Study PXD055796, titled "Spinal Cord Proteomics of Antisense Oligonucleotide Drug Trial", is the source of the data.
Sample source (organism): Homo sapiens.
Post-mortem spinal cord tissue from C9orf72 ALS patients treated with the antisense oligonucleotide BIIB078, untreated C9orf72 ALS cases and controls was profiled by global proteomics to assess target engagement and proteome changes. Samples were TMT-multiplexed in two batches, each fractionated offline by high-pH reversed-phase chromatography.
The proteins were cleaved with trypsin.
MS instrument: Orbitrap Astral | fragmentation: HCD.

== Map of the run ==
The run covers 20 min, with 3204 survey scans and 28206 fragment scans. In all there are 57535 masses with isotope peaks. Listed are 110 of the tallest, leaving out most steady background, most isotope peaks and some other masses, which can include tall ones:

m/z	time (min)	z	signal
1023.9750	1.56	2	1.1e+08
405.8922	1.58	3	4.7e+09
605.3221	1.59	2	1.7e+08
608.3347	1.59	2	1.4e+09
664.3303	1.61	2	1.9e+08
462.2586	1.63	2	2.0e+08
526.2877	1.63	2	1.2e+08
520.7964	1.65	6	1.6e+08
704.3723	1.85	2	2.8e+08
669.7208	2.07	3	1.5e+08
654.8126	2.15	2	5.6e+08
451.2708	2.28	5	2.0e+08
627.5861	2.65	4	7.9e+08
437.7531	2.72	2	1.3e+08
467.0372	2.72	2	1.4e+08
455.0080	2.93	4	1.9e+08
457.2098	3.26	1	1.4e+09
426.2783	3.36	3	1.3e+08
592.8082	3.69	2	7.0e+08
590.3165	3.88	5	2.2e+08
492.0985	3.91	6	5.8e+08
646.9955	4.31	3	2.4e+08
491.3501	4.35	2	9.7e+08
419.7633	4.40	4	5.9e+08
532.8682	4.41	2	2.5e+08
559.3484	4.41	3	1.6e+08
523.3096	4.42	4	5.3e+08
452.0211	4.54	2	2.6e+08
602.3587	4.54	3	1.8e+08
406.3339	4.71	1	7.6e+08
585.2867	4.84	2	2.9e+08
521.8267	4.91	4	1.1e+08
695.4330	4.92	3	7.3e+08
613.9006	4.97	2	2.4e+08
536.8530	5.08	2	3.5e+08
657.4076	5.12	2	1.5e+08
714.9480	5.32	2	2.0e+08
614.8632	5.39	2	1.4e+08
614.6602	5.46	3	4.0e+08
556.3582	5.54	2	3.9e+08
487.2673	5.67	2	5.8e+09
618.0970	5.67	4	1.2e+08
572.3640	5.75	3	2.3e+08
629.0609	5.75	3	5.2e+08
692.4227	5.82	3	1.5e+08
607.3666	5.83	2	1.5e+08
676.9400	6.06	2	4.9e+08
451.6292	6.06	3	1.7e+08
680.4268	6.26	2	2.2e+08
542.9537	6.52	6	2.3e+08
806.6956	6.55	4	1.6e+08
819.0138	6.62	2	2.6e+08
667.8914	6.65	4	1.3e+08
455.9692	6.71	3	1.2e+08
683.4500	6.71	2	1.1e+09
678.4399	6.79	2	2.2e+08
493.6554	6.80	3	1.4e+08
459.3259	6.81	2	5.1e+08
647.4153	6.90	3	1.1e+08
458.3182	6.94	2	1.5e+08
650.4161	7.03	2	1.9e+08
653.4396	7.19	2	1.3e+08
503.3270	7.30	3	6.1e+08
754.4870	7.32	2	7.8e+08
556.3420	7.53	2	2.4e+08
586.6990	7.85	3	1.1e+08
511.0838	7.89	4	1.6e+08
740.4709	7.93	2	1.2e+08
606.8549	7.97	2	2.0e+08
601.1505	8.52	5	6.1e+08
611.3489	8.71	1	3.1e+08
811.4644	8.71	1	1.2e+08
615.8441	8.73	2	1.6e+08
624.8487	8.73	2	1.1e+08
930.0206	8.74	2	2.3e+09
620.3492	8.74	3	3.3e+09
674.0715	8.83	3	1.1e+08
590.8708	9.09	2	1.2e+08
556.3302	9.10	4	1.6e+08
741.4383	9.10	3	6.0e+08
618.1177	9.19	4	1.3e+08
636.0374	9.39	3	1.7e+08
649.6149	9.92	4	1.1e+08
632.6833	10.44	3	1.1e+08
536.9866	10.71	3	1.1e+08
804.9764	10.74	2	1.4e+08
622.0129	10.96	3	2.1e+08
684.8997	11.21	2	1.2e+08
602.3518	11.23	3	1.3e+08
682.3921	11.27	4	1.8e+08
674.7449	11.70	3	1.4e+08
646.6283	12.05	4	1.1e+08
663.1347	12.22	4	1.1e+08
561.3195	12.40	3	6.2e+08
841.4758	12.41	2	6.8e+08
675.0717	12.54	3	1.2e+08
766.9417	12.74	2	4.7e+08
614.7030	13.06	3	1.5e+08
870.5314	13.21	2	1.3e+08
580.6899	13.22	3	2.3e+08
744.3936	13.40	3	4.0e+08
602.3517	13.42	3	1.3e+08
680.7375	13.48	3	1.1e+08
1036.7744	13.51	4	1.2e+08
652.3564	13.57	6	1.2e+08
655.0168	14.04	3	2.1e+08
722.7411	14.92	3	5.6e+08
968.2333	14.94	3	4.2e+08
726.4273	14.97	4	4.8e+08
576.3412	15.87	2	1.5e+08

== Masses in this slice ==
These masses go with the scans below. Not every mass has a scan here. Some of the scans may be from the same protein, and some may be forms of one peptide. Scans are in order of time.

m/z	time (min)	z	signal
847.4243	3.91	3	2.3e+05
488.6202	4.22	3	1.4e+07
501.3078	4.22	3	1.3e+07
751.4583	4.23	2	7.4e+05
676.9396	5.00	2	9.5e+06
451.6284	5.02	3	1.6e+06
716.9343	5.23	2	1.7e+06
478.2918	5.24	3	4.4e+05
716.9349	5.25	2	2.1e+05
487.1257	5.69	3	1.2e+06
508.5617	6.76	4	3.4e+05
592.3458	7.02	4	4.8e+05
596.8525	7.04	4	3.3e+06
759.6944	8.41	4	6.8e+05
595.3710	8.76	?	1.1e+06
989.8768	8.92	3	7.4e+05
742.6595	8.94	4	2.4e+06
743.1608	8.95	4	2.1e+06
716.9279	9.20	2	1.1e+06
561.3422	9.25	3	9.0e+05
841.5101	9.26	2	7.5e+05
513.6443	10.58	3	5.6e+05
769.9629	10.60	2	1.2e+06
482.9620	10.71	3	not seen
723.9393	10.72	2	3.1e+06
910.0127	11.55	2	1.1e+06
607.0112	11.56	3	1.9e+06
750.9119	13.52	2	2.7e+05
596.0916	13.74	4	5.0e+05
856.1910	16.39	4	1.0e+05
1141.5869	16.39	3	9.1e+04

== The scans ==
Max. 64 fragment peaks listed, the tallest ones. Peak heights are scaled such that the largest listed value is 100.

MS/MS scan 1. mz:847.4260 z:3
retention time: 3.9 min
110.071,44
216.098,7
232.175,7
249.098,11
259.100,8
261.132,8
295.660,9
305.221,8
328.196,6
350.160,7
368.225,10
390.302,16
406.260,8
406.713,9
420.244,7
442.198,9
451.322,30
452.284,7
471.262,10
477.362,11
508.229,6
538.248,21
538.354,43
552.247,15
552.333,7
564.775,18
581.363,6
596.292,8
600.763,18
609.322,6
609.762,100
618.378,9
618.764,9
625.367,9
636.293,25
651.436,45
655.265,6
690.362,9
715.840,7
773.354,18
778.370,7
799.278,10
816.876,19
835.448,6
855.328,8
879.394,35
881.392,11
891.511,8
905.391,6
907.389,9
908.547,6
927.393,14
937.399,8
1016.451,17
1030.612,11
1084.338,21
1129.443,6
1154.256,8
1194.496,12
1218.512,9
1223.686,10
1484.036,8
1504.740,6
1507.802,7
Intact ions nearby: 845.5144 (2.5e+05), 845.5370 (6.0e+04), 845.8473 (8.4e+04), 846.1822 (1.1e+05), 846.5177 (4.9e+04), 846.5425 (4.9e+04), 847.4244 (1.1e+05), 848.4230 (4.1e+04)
Possible sequences:
1. [+304.2071]-DESNEHSDVIDSQELSK[+304.2071] - very high
From: Osteopontin (SPP1, P10451)
Fragment annotation:
ion	m/z
immonium H	110.071
SQ internal	216.098
b1	420.244
y1	451.322
y2	538.354
b7 2+	552.247
b8-H2O 2+	600.763
b8 2+	609.762
y3	651.436
b10 2+	715.840
b11 2+	773.354
b12 2+	816.876
b5	879.394
y5-NH3	891.511
y5	908.547
b6	1016.451
b8	1218.512
y8	1223.686
y11-NH3	1507.802

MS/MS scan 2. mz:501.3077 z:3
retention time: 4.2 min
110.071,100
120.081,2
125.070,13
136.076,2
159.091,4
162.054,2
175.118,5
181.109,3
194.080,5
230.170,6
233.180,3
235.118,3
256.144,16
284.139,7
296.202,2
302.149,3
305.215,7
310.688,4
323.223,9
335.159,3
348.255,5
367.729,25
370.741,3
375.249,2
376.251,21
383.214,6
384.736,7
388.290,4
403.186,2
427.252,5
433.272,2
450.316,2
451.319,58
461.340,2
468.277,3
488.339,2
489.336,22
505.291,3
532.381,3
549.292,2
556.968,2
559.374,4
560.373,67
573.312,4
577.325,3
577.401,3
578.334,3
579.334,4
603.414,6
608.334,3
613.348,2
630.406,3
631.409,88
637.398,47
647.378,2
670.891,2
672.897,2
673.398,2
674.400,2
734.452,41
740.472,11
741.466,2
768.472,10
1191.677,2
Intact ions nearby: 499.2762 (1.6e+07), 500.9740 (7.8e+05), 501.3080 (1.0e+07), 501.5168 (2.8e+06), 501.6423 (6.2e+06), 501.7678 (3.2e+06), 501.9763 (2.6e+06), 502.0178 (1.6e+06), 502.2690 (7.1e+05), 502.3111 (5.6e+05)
Possible sequences:
1. [+304.2071]-ALAAHPWK[+304.2071] - very high
From: Mitochondrial inner membrane protein Mpv17 (MPV17, P39210)
Fragment annotation:
ion	m/z
immonium H	110.071
immonium W	159.091
HP internal	235.118
PW-CO internal	256.144
PW internal	284.139
whole tag	305.215
y2-NH3 2+	310.688
a1	348.255
y3 2+	367.729
b1	376.251
b5 2+	384.736
y1	451.319
a2	461.340
b2	489.336
a3	532.381
b3	560.373
a4	603.414
b4	631.409
y2	637.398
y3	734.452
a5	740.472
b5	768.472

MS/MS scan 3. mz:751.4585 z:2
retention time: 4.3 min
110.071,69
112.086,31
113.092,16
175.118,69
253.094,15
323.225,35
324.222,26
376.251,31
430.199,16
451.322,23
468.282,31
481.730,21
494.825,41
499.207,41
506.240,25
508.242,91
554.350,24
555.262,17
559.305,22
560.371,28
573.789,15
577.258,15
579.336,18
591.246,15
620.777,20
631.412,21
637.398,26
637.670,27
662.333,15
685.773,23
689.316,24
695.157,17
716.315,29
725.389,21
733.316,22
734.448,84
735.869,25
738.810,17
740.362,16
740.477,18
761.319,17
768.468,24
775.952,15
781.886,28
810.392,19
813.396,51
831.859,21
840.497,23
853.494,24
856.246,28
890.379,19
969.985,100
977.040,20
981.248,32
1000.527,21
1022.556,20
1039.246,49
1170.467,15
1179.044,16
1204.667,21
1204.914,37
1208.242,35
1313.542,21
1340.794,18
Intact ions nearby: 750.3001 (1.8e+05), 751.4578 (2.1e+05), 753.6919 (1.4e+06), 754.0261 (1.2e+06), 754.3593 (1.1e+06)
The same neutral mass as scan 2, at another charge and at about the same time. The peaks in common include scan 2's b1, b3, b4, b5, y1, y2 and y3.
Possible sequences:
1. [+304.2071]-ALAAHPWK[+304.2071] - very high
From: Mitochondrial inner membrane protein Mpv17 (MPV17, P39210)
Fragment annotation:
ion	m/z
immonium H	110.071
b1	376.251
y1	451.322
b3	560.371
b4	631.412
y2	637.398
y3	734.448
a5	740.477
b5	768.468
y4-H2O	853.494

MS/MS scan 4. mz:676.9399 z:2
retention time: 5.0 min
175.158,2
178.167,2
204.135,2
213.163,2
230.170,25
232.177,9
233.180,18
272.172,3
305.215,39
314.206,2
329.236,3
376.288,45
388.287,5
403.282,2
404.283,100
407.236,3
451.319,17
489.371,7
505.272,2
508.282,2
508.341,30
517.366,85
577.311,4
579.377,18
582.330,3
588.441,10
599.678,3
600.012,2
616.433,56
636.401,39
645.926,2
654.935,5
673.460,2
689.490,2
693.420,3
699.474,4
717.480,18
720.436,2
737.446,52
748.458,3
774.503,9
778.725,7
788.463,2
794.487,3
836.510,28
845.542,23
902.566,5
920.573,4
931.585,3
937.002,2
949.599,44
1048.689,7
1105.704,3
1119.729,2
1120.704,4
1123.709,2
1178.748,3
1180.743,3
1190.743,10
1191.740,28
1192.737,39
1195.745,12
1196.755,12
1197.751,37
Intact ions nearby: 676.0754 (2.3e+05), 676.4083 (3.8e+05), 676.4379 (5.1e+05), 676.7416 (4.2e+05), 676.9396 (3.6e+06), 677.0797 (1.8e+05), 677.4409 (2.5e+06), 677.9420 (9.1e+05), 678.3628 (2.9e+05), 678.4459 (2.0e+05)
Possible sequences:
1. [+304.2071]-VLVTGAGK[+304.2071] - very high
From: L-xylulose reductase (DCXR, Q7Z4W1)
Fragment annotation:
ion	m/z
whole tag	305.215
LVT internal	314.206
a1	376.288
b1	404.283
y1	451.319
a2	489.371
y2	508.341
b2	517.366
y3	579.377
a3	588.441
b3	616.433
y4	636.401
a4	689.490
b4-H2O	699.474
b4	717.480
y5	737.446
b5	774.503
y6	836.510
b6	845.542
b7	902.566
y7-H2O	931.585
y7	949.599

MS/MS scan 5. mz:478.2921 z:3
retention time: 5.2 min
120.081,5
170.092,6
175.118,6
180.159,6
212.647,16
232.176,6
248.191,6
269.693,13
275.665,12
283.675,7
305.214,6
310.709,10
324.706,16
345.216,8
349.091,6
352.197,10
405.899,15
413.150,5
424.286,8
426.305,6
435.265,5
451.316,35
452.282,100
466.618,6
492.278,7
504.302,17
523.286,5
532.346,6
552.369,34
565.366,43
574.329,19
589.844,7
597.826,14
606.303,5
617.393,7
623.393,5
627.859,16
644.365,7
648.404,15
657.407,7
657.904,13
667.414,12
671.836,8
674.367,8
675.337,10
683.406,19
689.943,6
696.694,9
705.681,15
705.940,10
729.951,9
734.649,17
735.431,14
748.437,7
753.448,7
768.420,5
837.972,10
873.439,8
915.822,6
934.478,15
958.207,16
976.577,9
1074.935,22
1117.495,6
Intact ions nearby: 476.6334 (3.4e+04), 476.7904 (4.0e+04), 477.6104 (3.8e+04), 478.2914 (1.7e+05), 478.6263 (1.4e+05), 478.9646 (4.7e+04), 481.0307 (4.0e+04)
Possible sequences:
1. [+304.2071]-FLTSQTK[+304.2071] - high
From: Leucine-rich repeat-containing protein 47 (LRRC47, Q8N1G4)
Fragment annotation:
ion	m/z
immonium F	120.081
whole tag	305.214
a1	424.286
y1	451.316
b1	452.282
y2	552.369
b2	565.366
b3-H2O	648.404
b4-H2O	735.431
b4	753.448

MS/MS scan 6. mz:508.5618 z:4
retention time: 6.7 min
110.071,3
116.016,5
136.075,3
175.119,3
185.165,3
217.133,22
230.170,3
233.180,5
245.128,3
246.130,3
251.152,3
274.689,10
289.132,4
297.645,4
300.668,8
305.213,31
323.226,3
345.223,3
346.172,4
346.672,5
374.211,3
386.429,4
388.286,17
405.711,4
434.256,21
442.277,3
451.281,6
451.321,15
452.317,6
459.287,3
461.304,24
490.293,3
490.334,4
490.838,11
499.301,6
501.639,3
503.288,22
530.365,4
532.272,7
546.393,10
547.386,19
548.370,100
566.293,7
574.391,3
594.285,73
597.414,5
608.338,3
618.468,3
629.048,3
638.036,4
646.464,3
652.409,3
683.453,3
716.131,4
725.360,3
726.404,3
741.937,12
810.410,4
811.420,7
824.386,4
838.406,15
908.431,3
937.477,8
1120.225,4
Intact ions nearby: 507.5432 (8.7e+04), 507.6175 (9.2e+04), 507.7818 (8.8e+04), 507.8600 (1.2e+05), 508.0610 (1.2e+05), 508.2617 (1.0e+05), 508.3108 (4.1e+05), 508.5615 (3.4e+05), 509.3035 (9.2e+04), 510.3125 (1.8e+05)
Possible sequences:
1. [+304.2071]-EC[+57.0215]PFVIK[+304.2071]PK[+304.2071] with an M+1 precursor - very high
From: E3 ubiquitin-protein ligase HUWE1 (HUWE1, Q7Z6Z7)
Fragment annotation:
ion	m/z
PF-CO internal	217.133
PF internal	245.128
y2 2+	274.689
whole tag	305.213
b1	434.256
y1	451.321
y3 2+	490.838
y2-H2O	530.365
IK[+304.2071] internal	546.393
y4 2+	547.386
y2	548.370
a2	566.293
b2	594.285
b7 2+	741.937
a4	810.410
a4 M+1	811.420
b4	838.406
b5	937.477

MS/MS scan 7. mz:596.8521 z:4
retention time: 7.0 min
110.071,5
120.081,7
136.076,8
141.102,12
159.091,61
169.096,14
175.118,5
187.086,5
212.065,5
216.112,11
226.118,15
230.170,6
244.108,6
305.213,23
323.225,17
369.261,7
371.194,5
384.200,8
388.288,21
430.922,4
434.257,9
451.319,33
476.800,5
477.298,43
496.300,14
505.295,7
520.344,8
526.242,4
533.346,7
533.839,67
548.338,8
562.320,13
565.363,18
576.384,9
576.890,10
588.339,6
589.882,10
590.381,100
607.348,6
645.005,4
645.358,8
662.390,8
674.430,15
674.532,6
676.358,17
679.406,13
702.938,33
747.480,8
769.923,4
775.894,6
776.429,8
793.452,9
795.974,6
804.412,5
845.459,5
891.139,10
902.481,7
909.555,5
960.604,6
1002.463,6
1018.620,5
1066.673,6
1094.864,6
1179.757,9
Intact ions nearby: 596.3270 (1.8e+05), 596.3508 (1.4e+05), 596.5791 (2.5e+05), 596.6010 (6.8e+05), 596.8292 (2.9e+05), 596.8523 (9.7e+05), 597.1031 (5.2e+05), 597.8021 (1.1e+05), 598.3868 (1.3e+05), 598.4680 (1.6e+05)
Possible sequences:
1. [+304.2071]-K[+304.2071]SELLPAGWNNNK[+304.2071] with an M+1 precursor - very high
From: Proteasome inhibitor PI31 subunit (PSMF1, Q92530)
Fragment annotation:
ion	m/z
PA-CO internal	141.102
immonium W	159.091
PA internal	169.096
GW-CO internal	216.112
PAG internal	226.118
GW internal	244.108
whole tag	305.213
b1 2+	369.261
y1	451.319
b3 2+	477.298
PAGWN internal	526.242
b4 2+	533.839
y2-NH3	548.338
y2	565.363
b5 2+	590.381
b7 2+	674.430
y3	679.406
b8 2+	702.938
y4-NH3	776.429
y4	793.452
b9 2+	795.974
b4	1066.673
b5	1179.757

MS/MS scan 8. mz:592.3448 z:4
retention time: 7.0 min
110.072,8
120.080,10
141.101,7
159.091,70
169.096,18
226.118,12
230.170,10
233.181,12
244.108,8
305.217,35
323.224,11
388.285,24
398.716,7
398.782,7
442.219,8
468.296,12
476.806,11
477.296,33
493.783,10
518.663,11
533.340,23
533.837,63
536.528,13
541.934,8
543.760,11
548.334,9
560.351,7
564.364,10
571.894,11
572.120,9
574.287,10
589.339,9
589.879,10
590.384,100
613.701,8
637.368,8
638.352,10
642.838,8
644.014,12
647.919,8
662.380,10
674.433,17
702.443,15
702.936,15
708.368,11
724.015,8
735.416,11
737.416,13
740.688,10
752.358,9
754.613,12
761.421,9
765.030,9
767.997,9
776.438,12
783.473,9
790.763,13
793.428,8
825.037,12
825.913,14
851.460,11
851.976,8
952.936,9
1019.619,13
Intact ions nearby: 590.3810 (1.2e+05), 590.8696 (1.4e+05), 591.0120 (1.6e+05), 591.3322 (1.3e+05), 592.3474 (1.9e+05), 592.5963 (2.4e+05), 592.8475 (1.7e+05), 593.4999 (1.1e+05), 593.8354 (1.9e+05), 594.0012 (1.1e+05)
Possible sequences:
1. [+304.2071]-K[+304.2071]SELLPAGWNNN[-17.0265]K[+304.2071] - low
2. [+304.2071]-K[+304.2071]SELLPAGWNN[-17.0265]NK[+304.2071] - very low
3. [+304.2071]-K[+304.2071]SELLPAGWN[-17.0265]NNK[+304.2071] - very low
From: Proteasome inhibitor PI31 subunit (PSMF1, Q92530), if the peptide is right
Fragment annotation for the leading candidate:
ion	m/z
immonium W	159.091
PAG internal	226.118
b3-H2O 2+	468.296
b3 2+	477.296
b4 2+	533.837
y2	548.334
b5 2+	590.384
y3	662.380
b7 2+	674.433
b8 2+	702.936
y4	776.438

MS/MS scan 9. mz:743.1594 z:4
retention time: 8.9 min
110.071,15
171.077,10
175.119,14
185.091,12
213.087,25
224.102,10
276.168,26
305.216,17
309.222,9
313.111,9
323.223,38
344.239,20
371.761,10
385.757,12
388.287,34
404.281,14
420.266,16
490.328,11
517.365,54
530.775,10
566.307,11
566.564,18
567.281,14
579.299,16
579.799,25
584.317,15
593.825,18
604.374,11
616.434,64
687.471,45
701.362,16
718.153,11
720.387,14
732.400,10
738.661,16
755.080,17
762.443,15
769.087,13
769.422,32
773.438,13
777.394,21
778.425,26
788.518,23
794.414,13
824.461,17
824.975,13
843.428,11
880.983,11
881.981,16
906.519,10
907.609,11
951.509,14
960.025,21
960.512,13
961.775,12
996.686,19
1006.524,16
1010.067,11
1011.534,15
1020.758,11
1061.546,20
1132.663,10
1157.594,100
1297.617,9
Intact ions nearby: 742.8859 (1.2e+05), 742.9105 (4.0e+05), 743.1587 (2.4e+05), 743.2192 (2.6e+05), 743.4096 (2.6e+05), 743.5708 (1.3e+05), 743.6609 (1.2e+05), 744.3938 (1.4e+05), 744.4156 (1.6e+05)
Possible sequences:
1. [+304.2071]-VLVATC[+57.0215]TSANGK[+304.2071]PPSVVSWETR with an M+2 precursor - high
2. [+304.2071]-VLVATC[+57.0215]TSAN[+0.9840]GK[+304.2071]PPSVVSWETR with an M+1 precursor - very low
From: Nectin-1 (NECTIN1, Q15223)
Fragment annotation for the leading candidate:
ion	m/z
y1	175.119
y2	276.168
whole tag	305.216
b1	404.281
b2	517.365
y9 2+	530.775
y10 2+	579.299
y10 2+ M+1	579.799
NGK[+304.2071] internal	604.374
b3	616.434
b4	687.471
y6	777.394
b5	788.518
y13 2+	880.983
y15-NH3 2+	951.509
y15 2+	960.025
y10	1157.594

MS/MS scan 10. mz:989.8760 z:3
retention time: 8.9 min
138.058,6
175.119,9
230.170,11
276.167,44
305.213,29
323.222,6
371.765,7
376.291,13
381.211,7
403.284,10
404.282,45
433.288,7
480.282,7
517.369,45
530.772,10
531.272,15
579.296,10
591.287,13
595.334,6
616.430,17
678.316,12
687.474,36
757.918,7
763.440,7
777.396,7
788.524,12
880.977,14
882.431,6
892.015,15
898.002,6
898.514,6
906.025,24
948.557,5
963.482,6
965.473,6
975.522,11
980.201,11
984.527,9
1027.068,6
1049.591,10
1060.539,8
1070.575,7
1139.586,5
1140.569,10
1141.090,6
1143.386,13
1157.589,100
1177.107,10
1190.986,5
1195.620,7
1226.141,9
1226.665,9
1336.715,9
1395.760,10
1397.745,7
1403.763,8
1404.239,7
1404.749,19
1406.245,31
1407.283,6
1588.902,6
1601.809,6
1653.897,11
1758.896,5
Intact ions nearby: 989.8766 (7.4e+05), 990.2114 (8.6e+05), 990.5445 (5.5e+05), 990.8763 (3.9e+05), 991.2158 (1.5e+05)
Possible sequences:
1. [+304.2071]-VLVATC[+57.0215]TSANGK[+304.2071]PPSVVSWETR - very high
From: Nectin-1 (NECTIN1, Q15223)
Fragment annotation:
ion	m/z
y1	175.119
y2	276.167
whole tag	305.213
a1	376.291
PPSV internal	381.211
b1	404.282
PPSVV internal	480.282
b2	517.369
y9 2+	530.772
y10 2+	579.296
y4	591.287
b3	616.430
y5	678.316
b4	687.474
y6	777.396
b5	788.524
y13 2+	880.977
b12 2+	906.025
b6	948.557
y8	963.482
b7	1049.591
y9	1060.539
y10-H2O	1139.586
y10-NH3	1140.569
y18 2+	1141.090
y10	1157.589
y20 2+	1226.141

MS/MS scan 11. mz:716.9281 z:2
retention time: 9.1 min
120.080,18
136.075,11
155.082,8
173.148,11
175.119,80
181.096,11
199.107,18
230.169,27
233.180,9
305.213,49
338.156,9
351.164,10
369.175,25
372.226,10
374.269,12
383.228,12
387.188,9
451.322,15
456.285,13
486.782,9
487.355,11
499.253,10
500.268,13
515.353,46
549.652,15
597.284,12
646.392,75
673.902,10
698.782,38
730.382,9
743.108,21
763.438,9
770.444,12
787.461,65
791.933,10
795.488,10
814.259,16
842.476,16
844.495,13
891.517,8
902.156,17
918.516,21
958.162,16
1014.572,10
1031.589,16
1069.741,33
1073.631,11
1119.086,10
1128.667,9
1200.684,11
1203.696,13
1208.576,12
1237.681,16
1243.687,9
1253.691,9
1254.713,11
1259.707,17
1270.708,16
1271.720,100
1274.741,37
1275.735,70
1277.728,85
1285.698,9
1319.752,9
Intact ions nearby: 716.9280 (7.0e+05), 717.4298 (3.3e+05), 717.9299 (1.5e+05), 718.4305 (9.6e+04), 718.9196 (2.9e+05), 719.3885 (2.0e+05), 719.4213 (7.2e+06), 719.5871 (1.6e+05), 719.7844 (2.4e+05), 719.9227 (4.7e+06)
Possible sequences:
1. [+304.2071]-PLMPTSTILR - very high
From: E3 ubiquitin-protein ligase HUWE1 (HUWE1, Q7Z6Z7)
Fragment annotation:
ion	m/z
y1	175.119
whole tag	305.213
a1	374.269
PTST internal	387.188
a2	487.355
PTSTI internal	500.268
b2	515.353
b3	646.392
y7-NH3	770.444
y7	787.461
b5	844.495
y8	918.516
b7-H2O	1014.572
y9	1031.589

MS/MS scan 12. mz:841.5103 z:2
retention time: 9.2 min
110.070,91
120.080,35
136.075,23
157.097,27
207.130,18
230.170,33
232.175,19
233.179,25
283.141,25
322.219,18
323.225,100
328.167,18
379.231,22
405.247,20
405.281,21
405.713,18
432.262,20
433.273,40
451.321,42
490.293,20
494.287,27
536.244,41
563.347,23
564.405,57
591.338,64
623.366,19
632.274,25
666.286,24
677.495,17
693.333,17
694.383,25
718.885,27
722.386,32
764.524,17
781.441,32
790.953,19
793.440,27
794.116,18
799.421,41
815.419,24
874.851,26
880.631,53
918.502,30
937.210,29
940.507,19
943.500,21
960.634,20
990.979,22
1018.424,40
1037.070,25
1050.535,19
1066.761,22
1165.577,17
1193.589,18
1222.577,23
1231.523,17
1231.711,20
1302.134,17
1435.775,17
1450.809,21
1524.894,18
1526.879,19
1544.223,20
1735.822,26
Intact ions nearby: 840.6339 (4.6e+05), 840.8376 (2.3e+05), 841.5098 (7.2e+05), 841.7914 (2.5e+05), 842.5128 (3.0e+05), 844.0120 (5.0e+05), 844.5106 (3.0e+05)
Possible sequences:
1. [+304.2071]-QGTMPVSLLK[+304.2071] - very high
From: Nucleoporin Nup43 (NUP43, Q8NFH3)
Fragment annotation:
ion	m/z
MPV internal	328.167
a1	405.281
b1	433.273
y1	451.321
b2	490.293
a3	563.347
y2	564.405
b3	591.338
y3	677.495
b4	722.386
y4	764.524
b6	918.502
y6	960.634
b9	1231.711

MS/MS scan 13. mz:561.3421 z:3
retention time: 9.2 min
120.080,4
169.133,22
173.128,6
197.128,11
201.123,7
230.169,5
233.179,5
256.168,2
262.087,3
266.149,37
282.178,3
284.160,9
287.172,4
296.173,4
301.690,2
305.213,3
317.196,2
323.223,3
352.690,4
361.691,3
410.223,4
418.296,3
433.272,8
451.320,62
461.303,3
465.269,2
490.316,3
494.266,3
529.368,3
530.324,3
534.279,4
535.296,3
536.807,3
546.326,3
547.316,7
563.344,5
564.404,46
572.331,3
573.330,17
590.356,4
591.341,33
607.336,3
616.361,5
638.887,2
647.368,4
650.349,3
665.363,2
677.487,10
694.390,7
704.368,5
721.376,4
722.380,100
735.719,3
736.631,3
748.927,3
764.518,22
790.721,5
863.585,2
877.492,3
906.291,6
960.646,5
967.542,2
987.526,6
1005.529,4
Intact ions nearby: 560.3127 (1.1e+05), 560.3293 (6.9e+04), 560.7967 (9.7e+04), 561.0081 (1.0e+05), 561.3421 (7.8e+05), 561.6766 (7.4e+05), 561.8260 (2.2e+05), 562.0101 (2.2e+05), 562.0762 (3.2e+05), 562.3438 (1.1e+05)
Same neutral mass as scan 12, in a different charge state and at about the same time. The peaks in common include scan 12's b1, b3, b4, y1, y2, y3, y4 and y6.
Possible sequences:
1. [+304.2071]-QGTMPVSLLK[+304.2071] - very high
From: Nucleoporin Nup43 (NUP43, Q8NFH3)
Fragment annotation:
ion	m/z
PV-CO internal	169.133
SL-CO internal	173.128
PV internal	197.128
SL internal	201.123
PVS-H2O internal	266.149
PVS internal	284.160
whole tag	305.213
b1	433.272
y1	451.320
a3	563.344
y2	564.404
b3-H2O	573.330
b3	591.341
y3	677.487
a4	694.390
b4-H2O	704.368
b4	722.380
y4	764.518
y5	863.585
y6	960.646
b7-H2O	987.526
b7	1005.529

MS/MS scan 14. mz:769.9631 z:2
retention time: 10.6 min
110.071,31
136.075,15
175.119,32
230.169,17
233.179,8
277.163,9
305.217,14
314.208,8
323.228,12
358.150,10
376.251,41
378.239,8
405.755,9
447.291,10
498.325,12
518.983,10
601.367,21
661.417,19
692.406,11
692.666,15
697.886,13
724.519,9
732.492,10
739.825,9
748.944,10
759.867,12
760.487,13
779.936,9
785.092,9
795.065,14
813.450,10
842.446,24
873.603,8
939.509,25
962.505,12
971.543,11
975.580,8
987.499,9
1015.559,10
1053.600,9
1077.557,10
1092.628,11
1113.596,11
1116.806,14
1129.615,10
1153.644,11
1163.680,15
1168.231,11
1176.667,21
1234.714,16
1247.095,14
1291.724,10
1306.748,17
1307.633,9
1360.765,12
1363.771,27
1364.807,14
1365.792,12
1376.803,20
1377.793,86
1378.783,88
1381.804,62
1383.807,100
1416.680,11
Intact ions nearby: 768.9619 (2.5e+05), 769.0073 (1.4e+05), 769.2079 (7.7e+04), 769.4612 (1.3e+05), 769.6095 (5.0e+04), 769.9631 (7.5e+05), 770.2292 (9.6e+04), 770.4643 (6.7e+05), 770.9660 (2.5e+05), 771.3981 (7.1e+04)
Possible sequences:
1. [+304.2071]-AATIVLQSYLR - very high
From: Unconventional myosin-Va (MYO5A, Q9Y4I1)
Fragment annotation:
ion	m/z
immonium Y	136.075
y1	175.119
b1	376.251
b2	447.291
b4	661.417
a5	732.492
b5	760.487
y9	1092.628
y10	1163.680
b9-NH3	1234.714
b10	1364.807

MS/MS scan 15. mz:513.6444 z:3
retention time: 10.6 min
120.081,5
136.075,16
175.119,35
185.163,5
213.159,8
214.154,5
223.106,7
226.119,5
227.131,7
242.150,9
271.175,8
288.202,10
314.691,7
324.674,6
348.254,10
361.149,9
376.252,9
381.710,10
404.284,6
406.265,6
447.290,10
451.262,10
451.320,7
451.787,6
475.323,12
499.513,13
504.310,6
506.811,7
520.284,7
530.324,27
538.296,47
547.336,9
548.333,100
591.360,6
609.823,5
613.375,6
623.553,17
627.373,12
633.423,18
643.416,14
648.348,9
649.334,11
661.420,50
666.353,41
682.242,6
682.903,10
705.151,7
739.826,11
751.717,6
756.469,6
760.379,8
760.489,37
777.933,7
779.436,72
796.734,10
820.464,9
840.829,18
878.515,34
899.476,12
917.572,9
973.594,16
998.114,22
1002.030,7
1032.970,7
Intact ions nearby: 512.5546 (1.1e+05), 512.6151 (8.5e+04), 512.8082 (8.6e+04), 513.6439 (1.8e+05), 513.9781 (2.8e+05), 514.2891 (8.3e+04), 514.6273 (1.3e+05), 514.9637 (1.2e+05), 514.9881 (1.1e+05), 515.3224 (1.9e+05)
Same neutral mass as scan 14, in a different charge state and at about the same time. The peaks in common include that scan's b1, b2, b4, b5 and y1.
Possible sequences:
1. [+304.2071]-AATIVLQSYLR - very high
From: Unconventional myosin-Va (MYO5A, Q9Y4I1)
Fragment annotation:
ion	m/z
immonium Y	136.075
y1	175.119
IV-CO internal	185.163
IV internal	213.159
LQ-CO internal	214.154
LQ internal	242.150
y2-NH3	271.175
y2	288.202
y5-H2O 2+	324.674
a1	348.254
b1	376.252
y6-NH3 2+	381.710
b2	447.290
y3	451.262
y4-H2O	520.284
b3-H2O	530.324
y4	538.296
b3	548.333
a4	633.423
b4-H2O	643.416
y5-H2O	648.348
y5-NH3	649.334
b4	661.420
y5	666.353
b5	760.489
y6	779.436
y7	878.515
y8-H2O	973.594

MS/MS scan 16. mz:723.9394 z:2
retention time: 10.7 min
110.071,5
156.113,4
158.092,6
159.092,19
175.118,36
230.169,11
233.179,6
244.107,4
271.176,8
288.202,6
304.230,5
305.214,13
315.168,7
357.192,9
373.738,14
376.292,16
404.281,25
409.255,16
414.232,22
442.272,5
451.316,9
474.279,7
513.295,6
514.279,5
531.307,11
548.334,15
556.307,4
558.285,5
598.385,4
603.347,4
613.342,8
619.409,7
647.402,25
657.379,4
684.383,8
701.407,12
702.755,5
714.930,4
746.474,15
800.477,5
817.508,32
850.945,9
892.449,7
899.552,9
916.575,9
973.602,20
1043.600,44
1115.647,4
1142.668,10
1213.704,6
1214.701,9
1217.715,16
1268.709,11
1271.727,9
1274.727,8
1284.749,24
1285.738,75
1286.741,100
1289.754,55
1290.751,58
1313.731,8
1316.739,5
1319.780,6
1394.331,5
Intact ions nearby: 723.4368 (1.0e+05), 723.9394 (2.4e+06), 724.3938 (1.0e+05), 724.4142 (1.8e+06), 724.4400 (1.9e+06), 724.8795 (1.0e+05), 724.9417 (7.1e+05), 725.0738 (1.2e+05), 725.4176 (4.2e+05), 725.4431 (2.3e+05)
Possible sequences:
1. [+304.2071]-VGSVVAVGWIR - very high
From: Sodium-dependent phosphate transporter 2 (SLC20A2, Q08357)
Fragment annotation:
ion	m/z
y1-NH3	158.092
immonium W	159.092
y1	175.118
y2-NH3	271.176
y2	288.202
whole tag	305.214
GWI internal	357.192
a1	376.292
b1	404.281
y3	474.279
y10-H2O 2+	513.295
y4-NH3	514.279
y4	531.307
b3	548.334
y5-NH3	613.342
a4	619.409
b4	647.402
y6-NH3	684.383
y6	701.407
precursor-H2O 2+	714.930
b5	746.474
y7	800.477
b6	817.508
y8	899.552
b7	916.575
b8	973.602
y10	1043.600

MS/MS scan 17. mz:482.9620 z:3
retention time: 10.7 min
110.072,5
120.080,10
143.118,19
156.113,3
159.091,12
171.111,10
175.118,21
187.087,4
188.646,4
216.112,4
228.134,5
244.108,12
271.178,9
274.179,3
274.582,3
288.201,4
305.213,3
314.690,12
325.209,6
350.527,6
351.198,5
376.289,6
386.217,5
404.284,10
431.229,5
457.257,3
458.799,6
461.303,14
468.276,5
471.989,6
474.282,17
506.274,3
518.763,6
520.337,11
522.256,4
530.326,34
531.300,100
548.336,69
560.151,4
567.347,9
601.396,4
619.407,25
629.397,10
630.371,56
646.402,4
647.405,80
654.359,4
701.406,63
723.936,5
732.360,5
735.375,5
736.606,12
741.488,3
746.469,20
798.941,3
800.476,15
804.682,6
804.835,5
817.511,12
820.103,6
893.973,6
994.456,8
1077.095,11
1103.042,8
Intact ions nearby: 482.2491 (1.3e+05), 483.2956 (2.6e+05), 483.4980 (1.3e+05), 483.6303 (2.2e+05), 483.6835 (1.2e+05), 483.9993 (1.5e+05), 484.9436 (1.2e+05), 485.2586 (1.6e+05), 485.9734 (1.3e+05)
Same neutral mass as scan 16, at another charge and at about the same time. Recurring here: scan 16's b5, b6, y1, y2, y3, y4, y6 and y7.
Possible sequences:
1. [+304.2071]-VGSVVAVGWIR - very high
From: Sodium-dependent phosphate transporter 2 (SLC20A2, Q08357)
Fragment annotation:
ion	m/z
VA-CO internal	143.118
immonium W	159.091
VA internal	171.111
y1	175.118
GW-CO internal	216.112
AVG internal	228.134
GW internal	244.108
y2-NH3	271.178
y2	288.201
whole tag	305.213
a1	376.289
b1	404.284
y3-NH3	457.257
b2	461.303
y3	474.282
a3	520.337
b3-H2O	530.326
y4	531.300
b3	548.336
a4	619.407
b4-H2O	629.397
y5	630.371
b4	647.405
y6	701.406
precursor 2+	723.936
b5	746.469
y7	800.476
b6	817.511

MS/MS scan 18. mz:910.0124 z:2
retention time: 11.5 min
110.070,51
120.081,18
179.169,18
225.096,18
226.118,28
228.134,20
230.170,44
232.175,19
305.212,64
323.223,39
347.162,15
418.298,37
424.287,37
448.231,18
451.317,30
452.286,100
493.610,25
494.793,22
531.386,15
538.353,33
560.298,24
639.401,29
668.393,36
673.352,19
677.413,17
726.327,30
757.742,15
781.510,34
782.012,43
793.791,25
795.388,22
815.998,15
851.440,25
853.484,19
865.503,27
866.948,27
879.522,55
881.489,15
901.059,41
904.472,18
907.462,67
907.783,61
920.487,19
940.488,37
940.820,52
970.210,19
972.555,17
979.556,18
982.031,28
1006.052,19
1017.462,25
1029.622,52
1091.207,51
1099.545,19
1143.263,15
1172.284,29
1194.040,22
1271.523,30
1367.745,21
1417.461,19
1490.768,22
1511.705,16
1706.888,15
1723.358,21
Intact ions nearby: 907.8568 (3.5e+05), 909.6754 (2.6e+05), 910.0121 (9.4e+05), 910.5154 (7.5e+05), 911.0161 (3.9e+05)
Possible sequences:
1. [+304.2071]-SRVTMSVDTSK[+304.2071] - high
From: Immunoglobulin heavy variable 4-28 (IGHV4-28, A0A0C4DH34)
Fragment annotation:
ion	m/z
whole tag	305.212
y1	451.317
y2	538.353
y3	639.401
y5	853.484
b5	879.522

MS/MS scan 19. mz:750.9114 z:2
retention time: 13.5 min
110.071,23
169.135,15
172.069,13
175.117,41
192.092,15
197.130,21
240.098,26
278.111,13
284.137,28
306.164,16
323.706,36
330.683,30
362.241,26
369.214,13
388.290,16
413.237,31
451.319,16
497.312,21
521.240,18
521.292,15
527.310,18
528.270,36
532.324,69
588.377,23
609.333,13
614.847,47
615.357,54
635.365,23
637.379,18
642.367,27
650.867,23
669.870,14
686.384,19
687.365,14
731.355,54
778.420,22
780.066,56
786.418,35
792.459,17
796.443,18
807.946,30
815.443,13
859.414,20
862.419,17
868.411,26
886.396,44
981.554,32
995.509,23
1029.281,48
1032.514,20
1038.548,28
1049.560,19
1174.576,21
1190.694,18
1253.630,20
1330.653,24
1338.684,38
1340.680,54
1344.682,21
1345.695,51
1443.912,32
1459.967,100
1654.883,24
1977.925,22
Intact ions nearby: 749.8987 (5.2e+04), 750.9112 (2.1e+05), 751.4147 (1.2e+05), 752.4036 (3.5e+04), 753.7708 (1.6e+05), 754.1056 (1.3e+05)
Possible sequences:
1. [+304.2071]-FSFPGELLMR - moderate
From: Excitatory amino acid transporter 1 (SLC1A3, P43003) (or a close relative), if the peptide is right
Fragment annotation:
ion	m/z
y1	175.117
y2	306.164
y4	532.324
b3	686.384
y7	815.443
y9-NH3	1032.514
y9	1049.560

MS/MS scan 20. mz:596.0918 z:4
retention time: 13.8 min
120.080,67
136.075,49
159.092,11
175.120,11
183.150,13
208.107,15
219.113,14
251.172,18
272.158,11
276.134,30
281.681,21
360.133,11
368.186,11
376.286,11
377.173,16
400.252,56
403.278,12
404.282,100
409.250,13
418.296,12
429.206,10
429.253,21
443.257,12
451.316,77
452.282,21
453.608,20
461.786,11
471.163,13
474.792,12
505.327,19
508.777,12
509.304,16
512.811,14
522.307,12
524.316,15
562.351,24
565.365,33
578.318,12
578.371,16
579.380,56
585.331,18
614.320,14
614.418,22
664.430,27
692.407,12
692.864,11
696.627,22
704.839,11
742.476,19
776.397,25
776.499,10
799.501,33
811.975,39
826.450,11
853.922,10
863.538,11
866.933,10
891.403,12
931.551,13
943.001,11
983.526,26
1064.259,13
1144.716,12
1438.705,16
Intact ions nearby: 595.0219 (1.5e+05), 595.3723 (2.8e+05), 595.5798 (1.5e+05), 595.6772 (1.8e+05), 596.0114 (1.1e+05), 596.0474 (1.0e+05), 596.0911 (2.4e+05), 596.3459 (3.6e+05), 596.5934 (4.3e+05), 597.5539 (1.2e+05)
Possible sequences:
1. [+304.2071]-VPLQGFAALEGMNGIQK[+304.2071] - high
From: E3 ubiquitin-protein ligase HUWE1 (HUWE1, Q7Z6Z7)
Fragment annotation:
ion	m/z
immonium F	120.080
GFA internal	276.134
y2-NH3 2+	281.681
GMNG internal	360.133
a1	376.286
b1	404.282
y1	451.316
y2-NH3	562.351
y2	579.380
b3	614.418
b4	742.476
b5	799.501
y5	863.538

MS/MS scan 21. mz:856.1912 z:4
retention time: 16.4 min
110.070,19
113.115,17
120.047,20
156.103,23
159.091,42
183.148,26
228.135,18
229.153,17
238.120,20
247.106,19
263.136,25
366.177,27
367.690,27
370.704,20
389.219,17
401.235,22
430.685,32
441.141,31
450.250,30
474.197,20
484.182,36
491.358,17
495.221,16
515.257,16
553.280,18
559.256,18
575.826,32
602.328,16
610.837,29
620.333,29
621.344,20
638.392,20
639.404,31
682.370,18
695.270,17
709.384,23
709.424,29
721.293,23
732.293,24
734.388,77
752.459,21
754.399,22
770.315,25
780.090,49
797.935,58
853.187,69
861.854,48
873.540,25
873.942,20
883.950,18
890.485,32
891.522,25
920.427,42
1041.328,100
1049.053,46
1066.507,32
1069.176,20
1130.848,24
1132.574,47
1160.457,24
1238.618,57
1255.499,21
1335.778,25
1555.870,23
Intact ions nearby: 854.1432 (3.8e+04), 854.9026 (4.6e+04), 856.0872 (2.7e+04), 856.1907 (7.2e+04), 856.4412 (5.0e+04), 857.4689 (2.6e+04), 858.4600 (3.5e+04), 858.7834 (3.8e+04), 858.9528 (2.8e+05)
Possible sequences:
1. [+304.2071]-WENPLMGWASTADPLSNM[+15.9949]VLTFSTK[+304.2071] with an M+1 precursor - very low
From: NADH dehydrogenase [ubiquinone] iron-sulfur protein 4, mitochondrial (NDUFS4, O43181), if the peptide is right
Fragment annotation:
ion	m/z
immonium W	159.091
b2-H2O	602.328
b2	620.333
y3	639.404
b3	734.388
b7	1132.574

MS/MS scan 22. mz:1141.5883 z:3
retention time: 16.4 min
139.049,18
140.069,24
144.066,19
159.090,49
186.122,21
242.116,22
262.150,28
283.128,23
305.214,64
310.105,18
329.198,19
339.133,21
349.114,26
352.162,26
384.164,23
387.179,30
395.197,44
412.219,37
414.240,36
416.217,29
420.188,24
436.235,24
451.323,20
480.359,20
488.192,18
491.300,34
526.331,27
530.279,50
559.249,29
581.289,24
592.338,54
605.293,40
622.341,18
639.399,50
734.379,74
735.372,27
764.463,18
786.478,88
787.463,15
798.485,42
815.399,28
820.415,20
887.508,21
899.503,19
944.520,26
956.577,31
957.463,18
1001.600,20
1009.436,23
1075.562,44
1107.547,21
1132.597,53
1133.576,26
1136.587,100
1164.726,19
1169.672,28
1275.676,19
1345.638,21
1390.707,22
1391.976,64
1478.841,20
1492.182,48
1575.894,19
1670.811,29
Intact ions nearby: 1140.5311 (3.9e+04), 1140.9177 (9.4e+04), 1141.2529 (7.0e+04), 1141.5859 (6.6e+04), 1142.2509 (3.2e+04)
Possible sequences:
1. [+304.2071]-WENPLMGWASTADPLSNM[+15.9949]VLTFSTK[+304.2071] with an M+2 precursor - moderate
2. [+304.2071]-WENPLMGWASTADP[+15.9949]LSNMVLTFSTK[+304.2071] with an M+2 precursor - very low
From: NADH dehydrogenase [ubiquinone] iron-sulfur protein 4, mitochondrial (NDUFS4, O43181)
Fragment annotation for the leading candidate:
ion	m/z
immonium W	159.090
whole tag	305.214
PLSN internal	412.219
y1	451.323
b1	491.300
a2	592.338
y3	639.399
b3	734.379
y4	786.478
y5	887.508
b5	944.520
b6	1075.562
b7	1132.597
y18-NH3 2+	1136.587

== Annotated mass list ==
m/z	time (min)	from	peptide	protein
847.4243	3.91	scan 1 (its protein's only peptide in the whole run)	[+304.2071]-DESNEHSDVIDSQELSK[+304.2071]	SPP1 (rests on one peptide)
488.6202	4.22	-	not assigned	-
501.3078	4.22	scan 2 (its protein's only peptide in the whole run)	[+304.2071]-ALAAHPWK[+304.2071]	MPV17 (rests on one peptide)
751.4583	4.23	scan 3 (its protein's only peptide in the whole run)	[+304.2071]-ALAAHPWK[+304.2071]	MPV17 (rests on one peptide)
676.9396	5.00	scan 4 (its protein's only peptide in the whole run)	[+304.2071]-VLVTGAGK[+304.2071]	DCXR (rests on one peptide)
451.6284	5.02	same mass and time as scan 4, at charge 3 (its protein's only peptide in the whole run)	[+304.2071]-VLVTGAGK[+304.2071]	DCXR (rests on one peptide)
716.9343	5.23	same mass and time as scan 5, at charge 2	[+304.2071]-FLTSQTK[+304.2071]	LRRC47
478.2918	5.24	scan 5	[+304.2071]-FLTSQTK[+304.2071]	LRRC47
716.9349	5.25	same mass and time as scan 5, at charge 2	[+304.2071]-FLTSQTK[+304.2071]	LRRC47
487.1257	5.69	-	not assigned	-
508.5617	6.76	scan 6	[+304.2071]-EC[+57.0215]PFVIK[+304.2071]PK[+304.2071] with an M+1 precursor	HUWE1
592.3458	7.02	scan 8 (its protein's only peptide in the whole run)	[+304.2071]-K[+304.2071]SELLPAGWNNN[-17.0265]K[+304.2071] (uncertain)	PSMF1, if the peptide is right (rests on one peptide)
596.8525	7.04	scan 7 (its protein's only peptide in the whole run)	[+304.2071]-K[+304.2071]SELLPAGWNNNK[+304.2071] with an M+1 precursor	PSMF1 (rests on one peptide)
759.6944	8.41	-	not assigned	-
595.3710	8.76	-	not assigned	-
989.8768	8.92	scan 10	[+304.2071]-VLVATC[+57.0215]TSANGK[+304.2071]PPSVVSWETR	NECTIN1
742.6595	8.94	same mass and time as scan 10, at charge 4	[+304.2071]-VLVATC[+57.0215]TSANGK[+304.2071]PPSVVSWETR	NECTIN1
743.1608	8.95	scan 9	[+304.2071]-VLVATC[+57.0215]TSANGK[+304.2071]PPSVVSWETR with an M+2 precursor	NECTIN1
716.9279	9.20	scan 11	[+304.2071]-PLMPTSTILR	HUWE1
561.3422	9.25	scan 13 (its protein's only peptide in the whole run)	[+304.2071]-QGTMPVSLLK[+304.2071]	NUP43 (rests on one peptide)
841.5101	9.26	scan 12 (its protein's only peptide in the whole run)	[+304.2071]-QGTMPVSLLK[+304.2071]	NUP43 (rests on one peptide)
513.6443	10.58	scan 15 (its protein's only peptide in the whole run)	[+304.2071]-AATIVLQSYLR	MYO5A (rests on one peptide)
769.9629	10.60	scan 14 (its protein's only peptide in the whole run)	[+304.2071]-AATIVLQSYLR	MYO5A (rests on one peptide)
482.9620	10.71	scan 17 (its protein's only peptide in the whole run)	[+304.2071]-VGSVVAVGWIR	SLC20A2 (rests on one peptide)
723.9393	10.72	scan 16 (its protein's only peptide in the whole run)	[+304.2071]-VGSVVAVGWIR	SLC20A2 (rests on one peptide)
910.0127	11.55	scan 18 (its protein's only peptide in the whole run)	[+304.2071]-SRVTMSVDTSK[+304.2071]	IGHV4-28 (rests on one peptide)
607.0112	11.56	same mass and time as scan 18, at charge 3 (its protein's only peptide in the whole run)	[+304.2071]-SRVTMSVDTSK[+304.2071]	IGHV4-28 (rests on one peptide)
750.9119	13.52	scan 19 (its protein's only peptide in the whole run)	[+304.2071]-FSFPGELLMR (uncertain)	SLC1A3 (or a close relative), if the peptide is right (rests on one peptide)
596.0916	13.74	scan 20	[+304.2071]-VPLQGFAALEGMNGIQK[+304.2071]	HUWE1
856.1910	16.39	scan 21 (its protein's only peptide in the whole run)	[+304.2071]-WENPLMGWASTADPLSNM[+15.9949]VLTFSTK[+304.2071] with an M+1 precursor (only a guess)	NDUFS4, if the peptide is right (rests on one peptide)
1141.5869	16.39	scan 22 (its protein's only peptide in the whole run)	[+304.2071]-WENPLMGWASTADPLSNM[+15.9949]VLTFSTK[+304.2071] with an M+2 precursor (site uncertain)	NDUFS4 (rests on one peptide)

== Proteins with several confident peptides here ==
- Scans 6, 11 and 20: 3 peptides of E3 ubiquitin-protein ligase HUWE1 (HUWE1, Q7Z6Z7). These scans cover residues 470-478, 2064-2073 and 4306-4322 of its 4374 residues.